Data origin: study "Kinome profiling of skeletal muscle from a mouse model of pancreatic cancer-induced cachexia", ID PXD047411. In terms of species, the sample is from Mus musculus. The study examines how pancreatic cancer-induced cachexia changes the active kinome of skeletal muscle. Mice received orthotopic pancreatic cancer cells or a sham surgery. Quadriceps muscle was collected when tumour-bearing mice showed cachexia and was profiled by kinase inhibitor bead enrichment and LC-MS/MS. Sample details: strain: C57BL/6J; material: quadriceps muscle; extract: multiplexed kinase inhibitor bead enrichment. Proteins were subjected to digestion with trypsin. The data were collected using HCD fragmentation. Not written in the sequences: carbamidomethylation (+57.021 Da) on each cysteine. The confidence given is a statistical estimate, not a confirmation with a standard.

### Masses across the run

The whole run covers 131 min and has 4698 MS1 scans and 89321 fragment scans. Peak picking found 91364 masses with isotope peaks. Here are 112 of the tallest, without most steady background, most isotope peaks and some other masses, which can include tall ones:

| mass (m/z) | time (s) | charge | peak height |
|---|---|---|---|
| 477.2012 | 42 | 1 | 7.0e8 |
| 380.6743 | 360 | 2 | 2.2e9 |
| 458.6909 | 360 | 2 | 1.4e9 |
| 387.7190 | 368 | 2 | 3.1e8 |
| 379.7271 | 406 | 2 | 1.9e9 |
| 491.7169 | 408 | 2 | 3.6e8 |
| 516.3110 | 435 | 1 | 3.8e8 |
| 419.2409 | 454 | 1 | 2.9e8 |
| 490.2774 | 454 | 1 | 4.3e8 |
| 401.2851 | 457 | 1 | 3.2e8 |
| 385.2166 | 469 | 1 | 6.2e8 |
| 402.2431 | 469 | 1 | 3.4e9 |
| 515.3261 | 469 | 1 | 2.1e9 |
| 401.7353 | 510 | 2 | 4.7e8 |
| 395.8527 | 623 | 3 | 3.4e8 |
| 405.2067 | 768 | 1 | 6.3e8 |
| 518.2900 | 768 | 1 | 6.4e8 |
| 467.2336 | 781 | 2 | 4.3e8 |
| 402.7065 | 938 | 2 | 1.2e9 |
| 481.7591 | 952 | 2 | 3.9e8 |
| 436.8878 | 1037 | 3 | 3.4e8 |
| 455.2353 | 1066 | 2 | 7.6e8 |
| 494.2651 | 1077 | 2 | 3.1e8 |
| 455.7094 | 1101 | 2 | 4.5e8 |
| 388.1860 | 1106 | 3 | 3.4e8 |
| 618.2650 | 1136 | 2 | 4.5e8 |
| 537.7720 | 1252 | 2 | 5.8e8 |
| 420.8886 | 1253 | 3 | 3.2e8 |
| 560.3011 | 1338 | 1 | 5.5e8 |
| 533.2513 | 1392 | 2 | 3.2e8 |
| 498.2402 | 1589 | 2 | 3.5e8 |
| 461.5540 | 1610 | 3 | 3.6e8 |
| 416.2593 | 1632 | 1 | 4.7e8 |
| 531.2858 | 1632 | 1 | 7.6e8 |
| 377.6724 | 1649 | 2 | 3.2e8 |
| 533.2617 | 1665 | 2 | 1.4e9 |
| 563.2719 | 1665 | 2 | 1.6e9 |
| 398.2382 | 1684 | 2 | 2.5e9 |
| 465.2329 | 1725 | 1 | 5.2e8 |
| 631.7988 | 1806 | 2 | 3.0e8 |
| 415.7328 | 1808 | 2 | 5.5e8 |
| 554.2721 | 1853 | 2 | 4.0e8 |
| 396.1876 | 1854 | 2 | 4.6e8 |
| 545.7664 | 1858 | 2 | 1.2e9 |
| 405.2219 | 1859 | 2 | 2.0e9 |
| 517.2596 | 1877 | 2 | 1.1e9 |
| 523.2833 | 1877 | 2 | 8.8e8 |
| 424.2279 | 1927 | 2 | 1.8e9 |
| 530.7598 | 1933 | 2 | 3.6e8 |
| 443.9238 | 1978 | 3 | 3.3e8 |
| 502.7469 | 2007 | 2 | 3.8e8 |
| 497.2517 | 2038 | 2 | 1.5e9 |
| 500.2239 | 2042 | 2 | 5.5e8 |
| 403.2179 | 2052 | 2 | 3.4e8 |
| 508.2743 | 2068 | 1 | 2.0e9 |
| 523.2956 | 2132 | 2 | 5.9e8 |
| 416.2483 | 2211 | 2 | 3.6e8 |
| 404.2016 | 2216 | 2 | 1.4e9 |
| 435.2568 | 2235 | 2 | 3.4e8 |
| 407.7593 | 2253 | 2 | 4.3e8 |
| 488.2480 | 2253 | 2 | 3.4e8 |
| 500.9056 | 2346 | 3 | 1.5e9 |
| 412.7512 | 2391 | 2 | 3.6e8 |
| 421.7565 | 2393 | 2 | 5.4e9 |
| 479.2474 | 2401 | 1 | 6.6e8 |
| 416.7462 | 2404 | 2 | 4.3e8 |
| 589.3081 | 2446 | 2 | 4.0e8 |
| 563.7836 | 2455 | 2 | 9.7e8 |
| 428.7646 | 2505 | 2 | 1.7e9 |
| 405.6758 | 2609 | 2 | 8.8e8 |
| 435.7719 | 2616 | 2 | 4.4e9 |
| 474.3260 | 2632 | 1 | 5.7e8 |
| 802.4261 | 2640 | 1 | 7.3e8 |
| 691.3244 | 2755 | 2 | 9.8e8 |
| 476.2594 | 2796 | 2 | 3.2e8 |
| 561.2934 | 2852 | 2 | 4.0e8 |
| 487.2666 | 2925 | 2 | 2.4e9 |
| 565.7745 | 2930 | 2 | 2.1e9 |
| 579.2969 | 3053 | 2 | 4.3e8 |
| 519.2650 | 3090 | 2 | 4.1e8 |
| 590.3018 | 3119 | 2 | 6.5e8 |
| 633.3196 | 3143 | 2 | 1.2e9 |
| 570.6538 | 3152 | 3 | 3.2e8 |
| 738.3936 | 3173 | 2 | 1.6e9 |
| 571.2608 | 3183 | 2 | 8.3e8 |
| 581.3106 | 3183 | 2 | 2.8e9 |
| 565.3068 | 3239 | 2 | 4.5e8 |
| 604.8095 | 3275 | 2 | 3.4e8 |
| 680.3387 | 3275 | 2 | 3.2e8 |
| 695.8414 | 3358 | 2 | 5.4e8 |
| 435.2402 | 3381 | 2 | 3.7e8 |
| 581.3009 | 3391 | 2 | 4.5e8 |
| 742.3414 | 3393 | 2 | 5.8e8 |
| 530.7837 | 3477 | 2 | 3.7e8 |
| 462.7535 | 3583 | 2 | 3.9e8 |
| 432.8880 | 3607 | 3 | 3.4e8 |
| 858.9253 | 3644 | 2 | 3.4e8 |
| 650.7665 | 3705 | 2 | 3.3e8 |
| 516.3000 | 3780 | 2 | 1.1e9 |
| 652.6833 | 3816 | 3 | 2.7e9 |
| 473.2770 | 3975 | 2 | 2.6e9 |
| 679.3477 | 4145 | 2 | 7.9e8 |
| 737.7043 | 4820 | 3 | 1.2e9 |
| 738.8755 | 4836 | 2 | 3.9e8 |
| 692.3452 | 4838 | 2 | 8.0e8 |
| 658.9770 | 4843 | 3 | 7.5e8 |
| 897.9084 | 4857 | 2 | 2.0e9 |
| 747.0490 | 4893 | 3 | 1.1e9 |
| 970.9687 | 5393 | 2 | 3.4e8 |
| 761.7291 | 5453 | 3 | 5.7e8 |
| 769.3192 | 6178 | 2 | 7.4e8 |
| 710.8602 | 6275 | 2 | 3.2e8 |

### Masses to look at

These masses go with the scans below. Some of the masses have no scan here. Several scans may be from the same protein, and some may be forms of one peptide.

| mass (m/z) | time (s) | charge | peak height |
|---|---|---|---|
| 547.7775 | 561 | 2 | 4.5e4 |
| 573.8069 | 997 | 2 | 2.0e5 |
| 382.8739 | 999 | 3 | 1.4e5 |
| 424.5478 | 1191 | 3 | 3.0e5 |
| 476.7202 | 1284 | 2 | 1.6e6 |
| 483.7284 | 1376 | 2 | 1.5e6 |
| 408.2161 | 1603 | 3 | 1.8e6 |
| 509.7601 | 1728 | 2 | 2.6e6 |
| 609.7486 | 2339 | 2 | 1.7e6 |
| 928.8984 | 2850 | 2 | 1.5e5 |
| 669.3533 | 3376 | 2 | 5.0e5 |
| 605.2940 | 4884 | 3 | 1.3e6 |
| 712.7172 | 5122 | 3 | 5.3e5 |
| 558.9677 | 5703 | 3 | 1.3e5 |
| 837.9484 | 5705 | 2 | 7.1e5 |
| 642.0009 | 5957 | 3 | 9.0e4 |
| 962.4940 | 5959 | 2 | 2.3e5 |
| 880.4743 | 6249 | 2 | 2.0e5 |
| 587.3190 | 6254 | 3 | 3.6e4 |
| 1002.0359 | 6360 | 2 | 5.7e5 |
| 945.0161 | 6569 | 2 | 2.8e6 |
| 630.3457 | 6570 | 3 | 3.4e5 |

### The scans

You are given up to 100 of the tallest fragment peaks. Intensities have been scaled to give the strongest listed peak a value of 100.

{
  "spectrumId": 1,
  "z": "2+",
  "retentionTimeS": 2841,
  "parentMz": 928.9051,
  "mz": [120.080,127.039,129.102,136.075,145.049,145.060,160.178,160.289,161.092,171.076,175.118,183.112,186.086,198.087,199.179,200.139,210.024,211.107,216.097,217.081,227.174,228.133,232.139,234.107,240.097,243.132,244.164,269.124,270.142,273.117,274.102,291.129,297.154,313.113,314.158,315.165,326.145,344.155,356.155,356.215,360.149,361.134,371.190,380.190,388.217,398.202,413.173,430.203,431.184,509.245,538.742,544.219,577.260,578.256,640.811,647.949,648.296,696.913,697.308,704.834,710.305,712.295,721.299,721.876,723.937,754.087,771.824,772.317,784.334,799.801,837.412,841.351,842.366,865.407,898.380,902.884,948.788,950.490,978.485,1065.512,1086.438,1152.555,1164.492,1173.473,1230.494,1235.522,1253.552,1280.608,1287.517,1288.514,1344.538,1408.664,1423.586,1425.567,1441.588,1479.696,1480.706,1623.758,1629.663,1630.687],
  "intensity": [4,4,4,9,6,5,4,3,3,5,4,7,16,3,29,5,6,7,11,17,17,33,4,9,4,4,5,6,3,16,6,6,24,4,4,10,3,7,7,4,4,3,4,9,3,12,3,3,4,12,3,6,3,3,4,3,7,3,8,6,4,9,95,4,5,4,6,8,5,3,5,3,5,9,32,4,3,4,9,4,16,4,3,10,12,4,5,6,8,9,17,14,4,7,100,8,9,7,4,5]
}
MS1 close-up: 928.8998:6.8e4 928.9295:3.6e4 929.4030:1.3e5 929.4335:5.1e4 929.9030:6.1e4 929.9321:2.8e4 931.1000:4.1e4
Leading candidate: LNSTPGGGSGMGGSGMGGYGR
ID confidence: secure
Source protein: Heterogeneous nuclear ribonucleoprotein H3 (Hnrnph3, D3Z3N4)
Annotation: {"y1": 175.118, "y2": 232.139, "y5": 509.245, "y7": 697.308, "y8": 784.334, "y9": 841.351, "y10": 898.380, "y12": 1086.438, "y13": 1173.473, "y14": 1230.494, "y15": 1287.517, "y16": 1344.538, "y17": 1441.588, "y17(2+)": 721.299, "y18(2+)": 771.824, "y19": 1629.663, "b2": 228.133, "b3": 315.165, "y17-H2O": 1423.586, "y17-H2O(2+)": 712.295, "b2-NH3": 211.107, "b3-H2O": 297.154, "b4-H2O": 398.202, "a2": 200.139, "int GS": 145.060, "int PGGG": 269.124, "int PGGGS": 356.155, "imm(Y)": 136.075, "y15 isotope": 1288.514}

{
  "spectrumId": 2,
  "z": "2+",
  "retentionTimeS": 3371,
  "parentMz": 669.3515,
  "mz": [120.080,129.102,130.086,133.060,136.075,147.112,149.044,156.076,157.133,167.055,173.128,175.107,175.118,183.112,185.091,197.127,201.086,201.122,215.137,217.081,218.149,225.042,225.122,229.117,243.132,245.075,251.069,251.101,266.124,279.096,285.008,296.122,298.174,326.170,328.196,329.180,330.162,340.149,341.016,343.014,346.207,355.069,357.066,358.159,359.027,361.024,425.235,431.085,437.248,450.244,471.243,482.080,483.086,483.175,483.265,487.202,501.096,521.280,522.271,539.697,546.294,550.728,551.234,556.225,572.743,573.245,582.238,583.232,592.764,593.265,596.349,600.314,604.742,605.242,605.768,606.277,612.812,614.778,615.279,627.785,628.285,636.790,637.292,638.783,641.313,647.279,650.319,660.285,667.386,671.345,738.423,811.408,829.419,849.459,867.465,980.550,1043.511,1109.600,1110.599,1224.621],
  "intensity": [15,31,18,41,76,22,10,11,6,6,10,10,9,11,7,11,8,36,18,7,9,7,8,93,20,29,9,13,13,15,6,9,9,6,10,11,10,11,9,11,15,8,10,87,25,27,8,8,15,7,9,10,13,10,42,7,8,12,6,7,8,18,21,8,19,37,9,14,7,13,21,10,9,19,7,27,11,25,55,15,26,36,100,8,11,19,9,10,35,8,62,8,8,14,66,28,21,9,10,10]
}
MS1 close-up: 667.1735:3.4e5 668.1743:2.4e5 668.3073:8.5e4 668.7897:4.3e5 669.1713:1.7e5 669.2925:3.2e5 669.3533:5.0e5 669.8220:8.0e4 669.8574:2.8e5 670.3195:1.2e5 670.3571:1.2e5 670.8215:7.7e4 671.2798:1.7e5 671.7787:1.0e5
Leading candidate: unidentified

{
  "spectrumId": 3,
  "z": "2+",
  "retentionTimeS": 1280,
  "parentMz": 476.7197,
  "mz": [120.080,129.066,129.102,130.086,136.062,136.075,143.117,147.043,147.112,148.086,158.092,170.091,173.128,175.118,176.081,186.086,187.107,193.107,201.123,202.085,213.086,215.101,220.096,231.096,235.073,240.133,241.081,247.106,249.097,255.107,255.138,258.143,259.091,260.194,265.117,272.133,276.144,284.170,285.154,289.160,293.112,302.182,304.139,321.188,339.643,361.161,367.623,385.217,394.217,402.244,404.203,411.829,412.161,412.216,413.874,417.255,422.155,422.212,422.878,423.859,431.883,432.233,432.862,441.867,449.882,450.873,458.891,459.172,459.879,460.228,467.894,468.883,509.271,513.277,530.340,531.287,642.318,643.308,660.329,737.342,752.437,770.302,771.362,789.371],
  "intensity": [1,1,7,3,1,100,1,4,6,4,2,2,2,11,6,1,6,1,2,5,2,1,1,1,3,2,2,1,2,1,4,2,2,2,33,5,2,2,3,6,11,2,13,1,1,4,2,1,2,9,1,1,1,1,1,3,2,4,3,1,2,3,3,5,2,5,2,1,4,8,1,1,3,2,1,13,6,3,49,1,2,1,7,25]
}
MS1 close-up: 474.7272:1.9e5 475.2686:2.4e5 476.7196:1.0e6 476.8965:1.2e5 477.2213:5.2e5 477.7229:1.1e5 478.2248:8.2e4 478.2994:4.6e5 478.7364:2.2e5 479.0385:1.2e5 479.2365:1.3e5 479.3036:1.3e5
Leading candidate: YEEEINR
ID confidence: secure
Source protein: Keratin, type II cytoskeletal 71 (Krt71, Q9R0H5) (or a close relative), a common contaminant
Annotation: {"y1": 175.118, "y2": 289.160, "y3": 402.244, "y4": 531.287, "y5": 660.329, "y6": 789.371, "b2": 293.112, "b3": 422.155, "y1-NH3": 158.092, "y2-NH3": 272.133, "y3-NH3": 385.217, "y4-H2O": 513.277, "y5-H2O": 642.318, "y5-NH3": 643.308, "y6-H2O": 771.362, "a2": 265.117, "int EE-CO": 231.096, "int EE-H2O": 241.081, "int EE": 259.091, "imm(Y)": 136.075}

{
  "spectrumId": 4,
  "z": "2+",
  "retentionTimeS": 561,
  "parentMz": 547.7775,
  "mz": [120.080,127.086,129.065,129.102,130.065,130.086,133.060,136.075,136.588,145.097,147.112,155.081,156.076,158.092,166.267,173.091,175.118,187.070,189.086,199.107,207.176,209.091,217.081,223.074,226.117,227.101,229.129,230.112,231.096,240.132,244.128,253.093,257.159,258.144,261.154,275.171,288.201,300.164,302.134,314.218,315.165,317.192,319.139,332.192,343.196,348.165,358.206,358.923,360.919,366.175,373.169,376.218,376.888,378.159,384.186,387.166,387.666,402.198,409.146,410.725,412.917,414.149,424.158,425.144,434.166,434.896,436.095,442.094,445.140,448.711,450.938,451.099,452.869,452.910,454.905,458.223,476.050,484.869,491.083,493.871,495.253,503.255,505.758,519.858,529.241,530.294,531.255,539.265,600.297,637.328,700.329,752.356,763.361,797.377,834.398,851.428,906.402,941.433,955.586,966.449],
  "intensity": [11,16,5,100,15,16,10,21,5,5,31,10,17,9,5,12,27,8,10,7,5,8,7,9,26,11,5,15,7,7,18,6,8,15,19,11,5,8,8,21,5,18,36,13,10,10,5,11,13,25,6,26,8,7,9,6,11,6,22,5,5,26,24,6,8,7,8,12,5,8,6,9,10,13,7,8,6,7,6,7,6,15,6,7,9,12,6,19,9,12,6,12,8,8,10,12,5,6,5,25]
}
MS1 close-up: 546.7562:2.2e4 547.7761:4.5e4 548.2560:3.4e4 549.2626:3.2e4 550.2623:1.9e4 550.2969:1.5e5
Leading candidate: KDVDAAYANK
ID confidence: secure
Source protein: Keratin, type II cytoskeletal 71 (Krt71, Q9R0H5) (or a close relative), a common contaminant
Annotation: {"y1": 147.112, "y2": 261.154, "y3": 332.192, "y4": 495.253, "y6": 637.328, "y7": 752.356, "y8": 851.428, "y9": 966.449, "b2": 244.128, "b3": 343.196, "b4": 458.223, "b6": 600.297, "b7": 763.361, "b8": 834.398, "y1-H2O": 129.102, "y1-NH3": 130.086, "y3-NH3": 315.165, "b2-H2O": 226.117, "b2-NH3": 227.101, "parent-NH3(2+)": 539.265, "imm(Y)": 136.075}

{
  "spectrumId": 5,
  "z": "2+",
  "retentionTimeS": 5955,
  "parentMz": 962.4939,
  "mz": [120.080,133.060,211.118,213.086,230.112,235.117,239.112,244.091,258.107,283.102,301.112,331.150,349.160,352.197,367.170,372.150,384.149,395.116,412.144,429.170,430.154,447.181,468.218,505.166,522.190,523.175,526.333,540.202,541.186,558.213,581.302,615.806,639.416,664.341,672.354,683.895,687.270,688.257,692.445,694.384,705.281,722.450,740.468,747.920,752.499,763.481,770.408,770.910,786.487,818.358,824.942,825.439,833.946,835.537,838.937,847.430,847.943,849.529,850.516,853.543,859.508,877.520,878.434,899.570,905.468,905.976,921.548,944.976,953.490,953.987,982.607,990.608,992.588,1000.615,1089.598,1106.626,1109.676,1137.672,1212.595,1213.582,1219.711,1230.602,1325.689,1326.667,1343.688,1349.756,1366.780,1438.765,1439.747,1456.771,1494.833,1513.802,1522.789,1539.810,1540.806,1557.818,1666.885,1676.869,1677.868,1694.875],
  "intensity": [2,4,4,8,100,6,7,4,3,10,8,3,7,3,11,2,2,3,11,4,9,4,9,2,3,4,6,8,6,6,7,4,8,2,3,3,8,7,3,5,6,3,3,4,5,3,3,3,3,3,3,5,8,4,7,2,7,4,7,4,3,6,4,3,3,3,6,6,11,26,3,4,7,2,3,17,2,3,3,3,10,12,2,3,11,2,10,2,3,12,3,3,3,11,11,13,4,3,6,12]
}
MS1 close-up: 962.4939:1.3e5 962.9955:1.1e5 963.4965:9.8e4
Leading candidate: EGNEQFIDAANIIKHPK
ID confidence: probable
Source protein: trypsin (Try10, Q792Z1)
Annotation: {"y7": 849.529, "y10": 1106.626, "y11": 1219.711, "y12": 1366.780, "y12(2+)": 683.895, "y13": 1494.833, "y13(2+)": 747.920, "b3": 301.112, "b4": 430.154, "b5": 558.213, "b6": 705.281, "b7": 818.358, "y10-NH3": 1089.598, "y12-NH3": 1349.756, "b3-H2O": 283.102, "b4-H2O": 412.144, "b5-H2O": 540.202, "b5-NH3": 541.186, "b6-H2O": 687.270, "b6-NH3": 688.257, "parent-H2O(2+)": 953.490, "parent-NH3(2+)": 953.987, "int DAA": 258.107, "int NEQ": 372.150, "int GNEQ": 429.170, "imm(F)": 120.080}

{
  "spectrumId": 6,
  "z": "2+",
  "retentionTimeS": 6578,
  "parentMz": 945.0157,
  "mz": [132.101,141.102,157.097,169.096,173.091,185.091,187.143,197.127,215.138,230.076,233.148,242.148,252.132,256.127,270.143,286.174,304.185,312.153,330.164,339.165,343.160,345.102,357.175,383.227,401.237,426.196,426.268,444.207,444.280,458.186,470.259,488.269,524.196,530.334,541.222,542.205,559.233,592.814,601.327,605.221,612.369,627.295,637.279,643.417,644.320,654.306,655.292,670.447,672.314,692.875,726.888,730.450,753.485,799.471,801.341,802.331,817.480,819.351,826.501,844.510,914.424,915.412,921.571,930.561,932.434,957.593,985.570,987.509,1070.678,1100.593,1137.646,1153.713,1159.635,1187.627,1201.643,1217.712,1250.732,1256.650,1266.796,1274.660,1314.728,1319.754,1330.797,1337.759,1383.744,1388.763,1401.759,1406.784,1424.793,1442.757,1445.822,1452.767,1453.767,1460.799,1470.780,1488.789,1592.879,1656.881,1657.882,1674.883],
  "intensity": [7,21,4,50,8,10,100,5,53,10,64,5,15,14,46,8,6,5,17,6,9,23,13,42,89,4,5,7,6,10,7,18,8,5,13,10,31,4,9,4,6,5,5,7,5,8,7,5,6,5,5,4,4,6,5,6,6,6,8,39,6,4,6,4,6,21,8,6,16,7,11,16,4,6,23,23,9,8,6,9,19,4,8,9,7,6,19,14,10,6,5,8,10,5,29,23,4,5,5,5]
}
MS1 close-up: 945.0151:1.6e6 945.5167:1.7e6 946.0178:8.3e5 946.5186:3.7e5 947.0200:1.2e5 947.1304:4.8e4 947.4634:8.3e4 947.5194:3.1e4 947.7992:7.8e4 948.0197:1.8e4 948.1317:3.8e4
Leading candidate: TLDNDIM[Oxidation]LIKLSSPVTL
ID confidence: secure
Source protein: trypsin (Try10, Q792Z1)
Annotation: {"y1": 132.101, "y2": 233.148, "y8": 844.510, "y9": 957.593, "y10": 1070.678, "y11": 1217.712, "y12": 1330.797, "y13": 1445.822, "y15": 1674.883, "b2": 215.138, "b3": 330.164, "b4": 444.207, "b5": 559.233, "b6": 672.314, "b7": 819.351, "b8": 932.434, "b15": 1656.881, "y8-H2O": 826.501, "y11-CH4SO": 1153.713, "y12-CH4SO": 1266.796, "b2-H2O": 197.127, "b3-H2O": 312.153, "b4-H2O": 426.196, "b5-H2O": 541.222, "b5-NH3": 542.205, "b6-H2O": 654.306, "b6-NH3": 655.292, "b7-H2O": 801.341, "b7-NH3": 802.331, "b8-H2O": 914.424, "b8-NH3": 915.412, "b13-H2O": 1442.757, "b15-CH4SO": 1592.879, "a2": 187.143, "a6": 644.320, "int LDN": 343.160, "int DND": 345.102, "int LDND": 458.186, "b15 isotope": 1657.882}

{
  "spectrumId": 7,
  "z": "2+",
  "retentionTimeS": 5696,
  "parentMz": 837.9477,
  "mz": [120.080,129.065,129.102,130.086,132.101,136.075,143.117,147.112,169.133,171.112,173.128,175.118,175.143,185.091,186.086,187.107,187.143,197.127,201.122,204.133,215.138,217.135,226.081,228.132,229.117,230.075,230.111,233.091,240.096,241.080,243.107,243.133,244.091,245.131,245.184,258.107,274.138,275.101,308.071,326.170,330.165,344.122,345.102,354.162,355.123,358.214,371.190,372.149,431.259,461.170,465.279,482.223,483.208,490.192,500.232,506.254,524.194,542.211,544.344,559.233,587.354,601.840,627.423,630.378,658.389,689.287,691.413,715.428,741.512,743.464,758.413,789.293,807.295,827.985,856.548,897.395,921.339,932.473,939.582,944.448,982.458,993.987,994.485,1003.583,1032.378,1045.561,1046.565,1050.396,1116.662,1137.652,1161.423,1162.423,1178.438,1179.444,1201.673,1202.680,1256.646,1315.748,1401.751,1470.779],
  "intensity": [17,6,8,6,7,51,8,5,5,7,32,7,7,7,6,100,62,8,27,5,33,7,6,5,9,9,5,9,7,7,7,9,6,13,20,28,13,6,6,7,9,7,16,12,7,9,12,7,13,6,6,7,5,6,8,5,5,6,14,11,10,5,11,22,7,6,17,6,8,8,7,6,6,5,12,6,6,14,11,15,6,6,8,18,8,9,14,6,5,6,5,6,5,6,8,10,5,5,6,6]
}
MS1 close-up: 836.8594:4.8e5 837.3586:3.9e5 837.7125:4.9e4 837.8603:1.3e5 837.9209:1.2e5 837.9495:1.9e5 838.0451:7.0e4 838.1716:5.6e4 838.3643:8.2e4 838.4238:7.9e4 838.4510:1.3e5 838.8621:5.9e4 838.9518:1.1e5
Relative to scan 6, the neutral mass is about 214.14 Da lighter. The peaks in common include that scan's b2, b3 and b5. Shifted by that mass: that scan's y8 to 630.378 (y6 here), y9 to 743.464 (y7 here), y10 to 856.548 (y8 here), y11 to 1003.583 (y9 here), y12 to 1116.662 (y10 here).
Leading candidate: TLDNDIM[Oxidation]LIKLSSPV
ID confidence: secure
Source protein: trypsin (Try10, Q792Z1)
Annotation: {"y6": 630.378, "y7": 743.464, "y8": 856.548, "y9": 1003.583, "y10": 1116.662, "b2": 215.138, "b3": 330.165, "b5": 559.233, "y4-H2O": 371.190, "y9-CH4SO": 939.582, "b2-H2O": 197.127, "b5-NH3": 542.211, "a2": 187.143}

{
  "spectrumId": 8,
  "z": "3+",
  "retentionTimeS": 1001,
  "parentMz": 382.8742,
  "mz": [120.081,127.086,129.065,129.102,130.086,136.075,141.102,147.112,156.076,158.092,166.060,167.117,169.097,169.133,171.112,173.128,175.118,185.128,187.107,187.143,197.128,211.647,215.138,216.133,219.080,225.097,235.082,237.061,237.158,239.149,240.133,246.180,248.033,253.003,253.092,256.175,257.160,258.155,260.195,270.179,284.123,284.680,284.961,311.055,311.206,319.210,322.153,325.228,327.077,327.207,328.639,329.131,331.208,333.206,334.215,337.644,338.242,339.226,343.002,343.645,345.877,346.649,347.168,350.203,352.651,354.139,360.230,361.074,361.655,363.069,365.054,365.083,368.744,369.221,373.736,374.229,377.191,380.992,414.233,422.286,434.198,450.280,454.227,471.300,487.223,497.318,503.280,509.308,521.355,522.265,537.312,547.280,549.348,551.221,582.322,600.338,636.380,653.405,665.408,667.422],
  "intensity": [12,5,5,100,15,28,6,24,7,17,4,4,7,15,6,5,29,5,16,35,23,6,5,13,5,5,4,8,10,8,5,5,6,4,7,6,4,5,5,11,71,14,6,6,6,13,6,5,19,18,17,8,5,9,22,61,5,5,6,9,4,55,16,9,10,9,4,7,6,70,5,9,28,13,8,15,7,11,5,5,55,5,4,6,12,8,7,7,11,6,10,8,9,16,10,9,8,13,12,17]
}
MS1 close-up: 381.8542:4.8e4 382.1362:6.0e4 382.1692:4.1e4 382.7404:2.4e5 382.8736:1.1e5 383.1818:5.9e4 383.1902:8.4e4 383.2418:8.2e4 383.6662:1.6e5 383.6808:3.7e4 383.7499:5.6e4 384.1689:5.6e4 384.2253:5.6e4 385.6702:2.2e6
Leading candidate: KQLETLSGDR
ID confidence: probable
Source protein: Keratin, type II cytoskeletal 71 (Krt71, Q9R0H5) (or a close relative), a common contaminant
Annotation: {"y1": 175.118, "y3": 347.168, "y4": 434.198, "y5": 547.280, "b2": 257.160, "b5": 600.338, "y1-NH3": 158.092, "b2-H2O": 239.149, "b2-NH3": 240.133, "b2-H2O(2+)": 120.081, "b5-H2O": 582.322}

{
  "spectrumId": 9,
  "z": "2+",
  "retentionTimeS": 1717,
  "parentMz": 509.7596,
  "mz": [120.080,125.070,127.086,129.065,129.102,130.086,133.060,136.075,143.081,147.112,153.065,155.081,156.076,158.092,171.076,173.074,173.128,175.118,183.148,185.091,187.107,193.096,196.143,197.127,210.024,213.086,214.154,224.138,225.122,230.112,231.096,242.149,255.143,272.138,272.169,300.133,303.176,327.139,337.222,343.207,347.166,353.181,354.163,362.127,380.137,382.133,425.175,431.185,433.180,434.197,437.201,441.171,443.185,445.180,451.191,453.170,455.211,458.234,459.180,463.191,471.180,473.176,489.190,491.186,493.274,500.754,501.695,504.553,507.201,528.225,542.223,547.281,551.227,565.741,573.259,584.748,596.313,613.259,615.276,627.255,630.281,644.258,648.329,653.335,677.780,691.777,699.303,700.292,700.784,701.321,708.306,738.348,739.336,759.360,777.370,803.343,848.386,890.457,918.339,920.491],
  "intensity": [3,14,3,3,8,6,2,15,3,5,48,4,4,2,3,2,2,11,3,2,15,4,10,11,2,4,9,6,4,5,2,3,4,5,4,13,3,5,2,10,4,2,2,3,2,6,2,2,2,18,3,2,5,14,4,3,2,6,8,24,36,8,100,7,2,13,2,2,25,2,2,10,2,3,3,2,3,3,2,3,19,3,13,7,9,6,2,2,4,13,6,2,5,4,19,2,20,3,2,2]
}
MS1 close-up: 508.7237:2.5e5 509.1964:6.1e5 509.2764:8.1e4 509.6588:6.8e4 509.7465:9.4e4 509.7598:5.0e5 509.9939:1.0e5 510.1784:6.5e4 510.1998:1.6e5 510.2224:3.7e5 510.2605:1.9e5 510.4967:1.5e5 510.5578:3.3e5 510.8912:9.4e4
Relative to scan 8, this peptide measures about 128.10 Da lighter. Recurring here: scan 8's y1, y3, y4 and y5.
Leading candidate: QLETLSGDR
ID confidence: secure
Source protein: Keratin, type II cytoskeletal 71 (Krt71, Q9R0H5) (or a close relative), a common contaminant
Annotation: {"y1": 175.118, "y3": 347.166, "y4": 434.197, "y5": 547.281, "y6": 648.329, "y7": 777.370, "y8": 890.457, "b2": 242.149, "y1-NH3": 158.092, "y7-H2O": 759.360, "b2-H2O": 224.138, "b2-NH3": 225.122, "b3-H2O": 353.181, "b3-NH3": 354.163, "b4-NH3": 455.211, "a2": 214.154, "parent-H2O(2+)": 500.754}

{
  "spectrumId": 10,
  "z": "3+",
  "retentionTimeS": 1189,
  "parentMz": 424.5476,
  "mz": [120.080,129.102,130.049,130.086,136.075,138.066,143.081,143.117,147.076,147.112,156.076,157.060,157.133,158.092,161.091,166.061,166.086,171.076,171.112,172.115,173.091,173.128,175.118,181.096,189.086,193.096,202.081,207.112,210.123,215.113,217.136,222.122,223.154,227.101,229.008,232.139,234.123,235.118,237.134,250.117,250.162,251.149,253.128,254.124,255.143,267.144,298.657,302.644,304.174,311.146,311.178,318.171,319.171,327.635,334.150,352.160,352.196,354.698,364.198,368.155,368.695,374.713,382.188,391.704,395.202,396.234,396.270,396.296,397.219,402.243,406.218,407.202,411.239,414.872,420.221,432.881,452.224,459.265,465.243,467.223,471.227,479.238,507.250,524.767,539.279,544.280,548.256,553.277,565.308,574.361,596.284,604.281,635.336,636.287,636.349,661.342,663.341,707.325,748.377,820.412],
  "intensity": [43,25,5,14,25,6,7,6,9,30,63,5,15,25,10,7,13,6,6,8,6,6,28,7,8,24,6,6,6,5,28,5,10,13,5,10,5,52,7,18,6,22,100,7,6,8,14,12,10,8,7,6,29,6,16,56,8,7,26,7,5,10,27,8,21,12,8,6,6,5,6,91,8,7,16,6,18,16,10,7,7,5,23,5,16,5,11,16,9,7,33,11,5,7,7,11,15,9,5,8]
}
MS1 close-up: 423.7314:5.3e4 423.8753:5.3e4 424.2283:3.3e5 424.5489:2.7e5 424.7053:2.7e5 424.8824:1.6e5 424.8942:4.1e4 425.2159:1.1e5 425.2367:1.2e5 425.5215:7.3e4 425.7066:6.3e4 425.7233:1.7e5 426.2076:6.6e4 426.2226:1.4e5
Leading candidate: SNLHIAESTSGR
ID confidence: probable
Source protein: Large ribosomal subunit protein uL22m (Mrpl22, Q8BU88)
Annotation: {"y1": 175.118, "y2": 232.139, "y3": 319.171, "y4": 420.221, "y5": 507.250, "y6": 636.287, "y7": 707.325, "y8": 820.412, "y9(2+)": 479.238, "b2": 202.081, "b4": 452.224, "b5": 565.308, "b6": 636.349, "y1-NH3": 158.092, "y2-NH3": 215.113}

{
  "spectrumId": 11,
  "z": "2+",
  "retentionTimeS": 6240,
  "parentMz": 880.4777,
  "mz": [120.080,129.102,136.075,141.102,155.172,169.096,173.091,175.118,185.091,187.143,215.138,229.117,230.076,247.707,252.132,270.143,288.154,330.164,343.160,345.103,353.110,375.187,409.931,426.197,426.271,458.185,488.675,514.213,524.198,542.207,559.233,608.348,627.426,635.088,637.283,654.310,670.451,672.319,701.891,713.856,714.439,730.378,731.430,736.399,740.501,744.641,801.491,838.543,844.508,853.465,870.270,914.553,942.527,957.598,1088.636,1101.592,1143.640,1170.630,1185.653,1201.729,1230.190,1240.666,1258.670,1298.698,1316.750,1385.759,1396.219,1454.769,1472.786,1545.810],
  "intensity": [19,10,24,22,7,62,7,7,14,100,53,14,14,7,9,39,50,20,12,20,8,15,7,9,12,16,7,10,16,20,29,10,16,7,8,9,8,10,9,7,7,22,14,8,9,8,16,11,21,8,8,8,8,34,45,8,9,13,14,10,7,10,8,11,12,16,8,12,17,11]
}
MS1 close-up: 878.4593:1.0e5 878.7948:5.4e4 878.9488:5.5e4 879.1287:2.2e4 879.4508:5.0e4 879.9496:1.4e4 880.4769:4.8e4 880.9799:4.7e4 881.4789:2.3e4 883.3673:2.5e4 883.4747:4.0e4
Compared with scan 7, this peptide measures about 85.06 Da heavier. Shared peaks include that scan's b2, b3 and b5. Shifted by that mass: that scan's y9 to 1088.636 (y10 here), y10 to 1201.729 (y11 here).
Leading candidate: TLDNDIMLIKLSSPVT
ID confidence: secure
Source protein: trypsin (Try10, Q792Z1)
Annotation: {"y7": 731.430, "y8": 844.508, "y9": 957.598, "y10": 1088.636, "y11": 1201.729, "y12": 1316.750, "y14": 1545.810, "b2": 215.138, "b3": 330.164, "b5": 559.233, "b6": 672.319, "b4-H2O": 426.197, "b5-NH3": 542.207, "b6-H2O": 654.310, "a2": 187.143, "int LSS-H2O": 270.143, "int LSS": 288.154, "int LDN": 343.160, "int DND": 345.103, "int LDND": 458.185}

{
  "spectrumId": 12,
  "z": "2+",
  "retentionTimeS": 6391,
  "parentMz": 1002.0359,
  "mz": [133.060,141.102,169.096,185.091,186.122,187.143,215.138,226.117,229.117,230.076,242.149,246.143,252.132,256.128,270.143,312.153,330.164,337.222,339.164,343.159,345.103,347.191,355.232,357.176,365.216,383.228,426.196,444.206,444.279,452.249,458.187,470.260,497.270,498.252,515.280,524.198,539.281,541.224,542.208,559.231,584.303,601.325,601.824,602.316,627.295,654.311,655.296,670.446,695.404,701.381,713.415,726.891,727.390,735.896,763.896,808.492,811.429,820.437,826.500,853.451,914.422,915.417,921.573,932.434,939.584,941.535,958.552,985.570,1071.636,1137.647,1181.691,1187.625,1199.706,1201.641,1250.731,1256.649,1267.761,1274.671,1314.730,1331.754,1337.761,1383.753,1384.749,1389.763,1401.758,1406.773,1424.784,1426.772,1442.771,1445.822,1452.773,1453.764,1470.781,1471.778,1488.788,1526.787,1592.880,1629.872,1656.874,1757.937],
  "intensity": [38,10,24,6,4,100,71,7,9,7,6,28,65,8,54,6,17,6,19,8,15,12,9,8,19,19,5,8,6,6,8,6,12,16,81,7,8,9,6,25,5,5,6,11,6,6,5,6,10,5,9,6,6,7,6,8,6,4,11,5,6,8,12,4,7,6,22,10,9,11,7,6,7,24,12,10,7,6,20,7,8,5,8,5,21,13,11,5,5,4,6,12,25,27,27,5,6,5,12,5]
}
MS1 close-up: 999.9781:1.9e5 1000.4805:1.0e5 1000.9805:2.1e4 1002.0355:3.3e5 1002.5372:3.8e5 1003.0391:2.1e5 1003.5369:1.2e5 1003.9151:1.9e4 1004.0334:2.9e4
Relative to scan 6, this peptide measures about 114.04 Da heavier. The peaks in common include that scan's b2, b3, b4, b5, b8 and b15. Shifted by that mass: scan 6's y1 to 246.143 (y2 here), y2 to 347.191 (y3 here), y8 to 958.552 (y9 here), y9 to 1071.636 (y10 here), y11 to 1331.754 (y12 here).
Leading candidate: TLDNDIM[Oxidation]LIKLSSPVTLN
ID confidence: secure
Source protein: trypsin (Try10, Q792Z1)
Annotation: {"y1": 133.060, "y2": 246.143, "y3": 347.191, "y9": 958.552, "y10": 1071.636, "y12": 1331.754, "b2": 215.138, "b3": 330.164, "b4": 444.206, "b5": 559.231, "b8": 932.434, "b15": 1656.874, "b16": 1757.937, "y2-NH3": 229.117, "y12-CH4SO": 1267.761, "y12-NH3": 1314.730, "b3-H2O": 312.153, "b4-H2O": 426.196, "b5-H2O": 541.224, "b5-NH3": 542.208, "b6-H2O": 654.311, "b6-NH3": 655.296, "b8-H2O": 914.422, "b15-CH4SO": 1592.880, "b15-NH3(2+)": 820.437, "a2": 187.143, "int LDN": 343.159, "int DND": 345.103, "int LDND": 458.187}

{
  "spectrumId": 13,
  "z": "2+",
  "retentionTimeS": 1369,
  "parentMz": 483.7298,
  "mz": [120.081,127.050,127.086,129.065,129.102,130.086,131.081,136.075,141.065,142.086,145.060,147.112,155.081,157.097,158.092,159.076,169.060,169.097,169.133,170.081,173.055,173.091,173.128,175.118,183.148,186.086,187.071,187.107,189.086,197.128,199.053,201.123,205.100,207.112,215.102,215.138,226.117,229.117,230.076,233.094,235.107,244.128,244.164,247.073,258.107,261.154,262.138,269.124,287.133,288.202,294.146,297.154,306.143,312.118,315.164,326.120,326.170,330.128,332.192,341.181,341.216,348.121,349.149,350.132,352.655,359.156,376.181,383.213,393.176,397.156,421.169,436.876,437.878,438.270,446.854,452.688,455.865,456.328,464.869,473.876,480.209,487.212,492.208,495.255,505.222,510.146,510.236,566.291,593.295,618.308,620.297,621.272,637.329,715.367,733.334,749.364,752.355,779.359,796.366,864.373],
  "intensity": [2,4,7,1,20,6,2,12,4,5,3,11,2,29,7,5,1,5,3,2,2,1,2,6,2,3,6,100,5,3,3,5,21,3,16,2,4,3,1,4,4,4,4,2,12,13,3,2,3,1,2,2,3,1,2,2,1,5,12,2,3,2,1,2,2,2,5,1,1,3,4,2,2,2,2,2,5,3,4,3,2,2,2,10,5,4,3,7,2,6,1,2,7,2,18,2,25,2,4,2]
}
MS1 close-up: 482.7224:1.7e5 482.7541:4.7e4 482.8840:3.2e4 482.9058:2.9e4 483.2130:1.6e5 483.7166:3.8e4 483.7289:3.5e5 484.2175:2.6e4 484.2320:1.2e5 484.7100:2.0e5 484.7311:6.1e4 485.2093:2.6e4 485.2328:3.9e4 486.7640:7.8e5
Compared with scan 4, the neutral mass is about 128.10 Da lighter. Recurring here: that scan's y1, y2, y3, y4, y6 and y7. Shifted by that mass: that scan's b3 to 215.102 (b2 here), b4 to 330.128 (b3 here).
Leading candidate: DVDAAYANK
ID confidence: secure
Source protein: Keratin, type II cytoskeletal 71 (Krt71, Q9R0H5) (or a close relative), a common contaminant
Annotation: {"y1": 147.112, "y2": 261.154, "y3": 332.192, "y4": 495.255, "y5": 566.291, "y6": 637.329, "y7": 752.355, "b2": 215.102, "b3": 330.128, "y1-H2O": 129.102, "y1-NH3": 130.086, "y2-NH3": 244.128, "y3-NH3": 315.164, "y6-NH3": 620.297, "b3-H2O": 312.118, "a2": 187.107, "int AN-CO": 158.092, "int DA-CO": 159.076, "int AN": 186.086, "int DA": 187.071, "int AY-CO": 207.112, "int AY": 235.107, "int DAA": 258.107, "int AAY": 306.143, "int YAN": 349.149, "int DAAY": 421.169, "imm(Y)": 136.075}

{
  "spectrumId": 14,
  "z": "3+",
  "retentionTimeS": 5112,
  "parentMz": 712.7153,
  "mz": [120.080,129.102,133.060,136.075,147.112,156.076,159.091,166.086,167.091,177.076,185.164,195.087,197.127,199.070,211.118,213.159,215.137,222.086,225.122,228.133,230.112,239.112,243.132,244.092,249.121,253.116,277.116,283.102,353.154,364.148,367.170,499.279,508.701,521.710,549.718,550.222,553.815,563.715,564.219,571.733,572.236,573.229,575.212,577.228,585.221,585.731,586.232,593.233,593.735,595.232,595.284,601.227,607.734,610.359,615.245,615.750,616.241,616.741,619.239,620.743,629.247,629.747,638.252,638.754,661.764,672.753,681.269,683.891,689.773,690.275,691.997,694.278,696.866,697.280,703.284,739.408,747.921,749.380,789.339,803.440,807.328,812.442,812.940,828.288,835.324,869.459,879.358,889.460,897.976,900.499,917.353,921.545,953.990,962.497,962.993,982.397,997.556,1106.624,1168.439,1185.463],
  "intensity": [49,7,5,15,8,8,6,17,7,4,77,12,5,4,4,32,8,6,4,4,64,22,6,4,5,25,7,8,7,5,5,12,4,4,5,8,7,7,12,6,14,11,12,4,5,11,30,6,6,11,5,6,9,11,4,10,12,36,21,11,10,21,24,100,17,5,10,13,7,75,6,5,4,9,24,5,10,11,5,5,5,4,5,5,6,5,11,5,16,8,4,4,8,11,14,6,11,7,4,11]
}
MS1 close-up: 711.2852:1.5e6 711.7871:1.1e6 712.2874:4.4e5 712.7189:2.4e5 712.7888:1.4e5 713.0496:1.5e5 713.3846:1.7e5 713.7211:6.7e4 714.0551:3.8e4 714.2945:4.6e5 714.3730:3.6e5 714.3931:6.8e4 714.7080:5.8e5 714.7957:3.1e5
Relative to scan 5, the neutral mass is about 212.15 Da heavier. Recurring here: that scan's y10, y12(2+) and y13(2+).
Leading candidate: VLEGNEQFIDAANIIKHPK
ID confidence: probable
Source protein: trypsin (Try10, Q792Z1)
Annotation: {"y1": 147.112, "y10": 1106.624, "y10(2+)": 553.815, "y11(2+)": 610.359, "y12(2+)": 683.891, "y13(2+)": 747.921, "y14(2+)": 812.442, "y15(2+)": 869.459, "y16(2+)": 897.976, "y17(2+)": 962.497, "b2": 213.159, "y1-H2O": 129.102, "y13-NH3(2+)": 739.408, "y14-H2O(2+)": 803.440, "y16-NH3(2+)": 889.460, "y17-NH3(2+)": 953.990, "a2": 185.164, "imm(F)": 120.080, "y14(2+) isotope": 812.940, "y17(2+) isotope": 962.993}

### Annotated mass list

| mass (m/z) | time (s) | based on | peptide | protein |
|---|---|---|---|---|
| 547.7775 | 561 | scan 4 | KDVDAAYANK | Krt71 (or a close relative), a contaminant |
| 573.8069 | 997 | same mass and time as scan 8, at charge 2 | KQLETLSGDR | Krt71 (or a close relative), a contaminant |
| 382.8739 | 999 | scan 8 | KQLETLSGDR | Krt71 (or a close relative), a contaminant |
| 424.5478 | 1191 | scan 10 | SNLHIAESTSGR | Mrpl22 |
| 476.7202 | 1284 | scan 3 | YEEEINR | Krt71 (or a close relative), a contaminant |
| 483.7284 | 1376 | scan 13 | DVDAAYANK | Krt71 (or a close relative), a contaminant |
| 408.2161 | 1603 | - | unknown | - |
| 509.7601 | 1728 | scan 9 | QLETLSGDR | Krt71 (or a close relative), a contaminant |
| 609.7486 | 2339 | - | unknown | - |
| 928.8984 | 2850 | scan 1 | LNSTPGGGSGMGGSGMGGYGR | Hnrnph3 |
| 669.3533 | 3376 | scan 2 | unknown | - |
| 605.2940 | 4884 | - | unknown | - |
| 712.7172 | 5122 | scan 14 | VLEGNEQFIDAANIIKHPK | Try10 |
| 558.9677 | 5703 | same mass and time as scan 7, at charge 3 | TLDNDIM[Oxidation]LIKLSSPV | Try10 |
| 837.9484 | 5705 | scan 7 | TLDNDIM[Oxidation]LIKLSSPV | Try10 |
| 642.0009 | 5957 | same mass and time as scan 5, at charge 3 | EGNEQFIDAANIIKHPK | Try10 |
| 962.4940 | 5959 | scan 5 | EGNEQFIDAANIIKHPK | Try10 |
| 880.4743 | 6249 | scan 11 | TLDNDIMLIKLSSPVT | Try10 |
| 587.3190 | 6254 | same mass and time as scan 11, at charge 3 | TLDNDIMLIKLSSPVT | Try10 |
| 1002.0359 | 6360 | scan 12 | TLDNDIM[Oxidation]LIKLSSPVTLN | Try10 |
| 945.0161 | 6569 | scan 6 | TLDNDIM[Oxidation]LIKLSSPVTL | Try10 |
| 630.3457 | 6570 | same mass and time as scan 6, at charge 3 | TLDNDIM[Oxidation]LIKLSSPVTL | Try10 |

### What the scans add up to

- Scans 3, 4, 8, 9 and 13: 5 peptides of Keratin, type II cytoskeletal 71 (Krt71, Q9R0H5), a common contaminant. These scans cover residues 191-200, 221-227 and 240-249 of its 524 residues. 1 of the peptides could also come from a close relative.
- Scans 5, 6, 7, 11, 12 and 14: 6 peptides of trypsin (Try10, Q792Z1). These scans cover residues 80-98 and 103-120 of its 246 residues.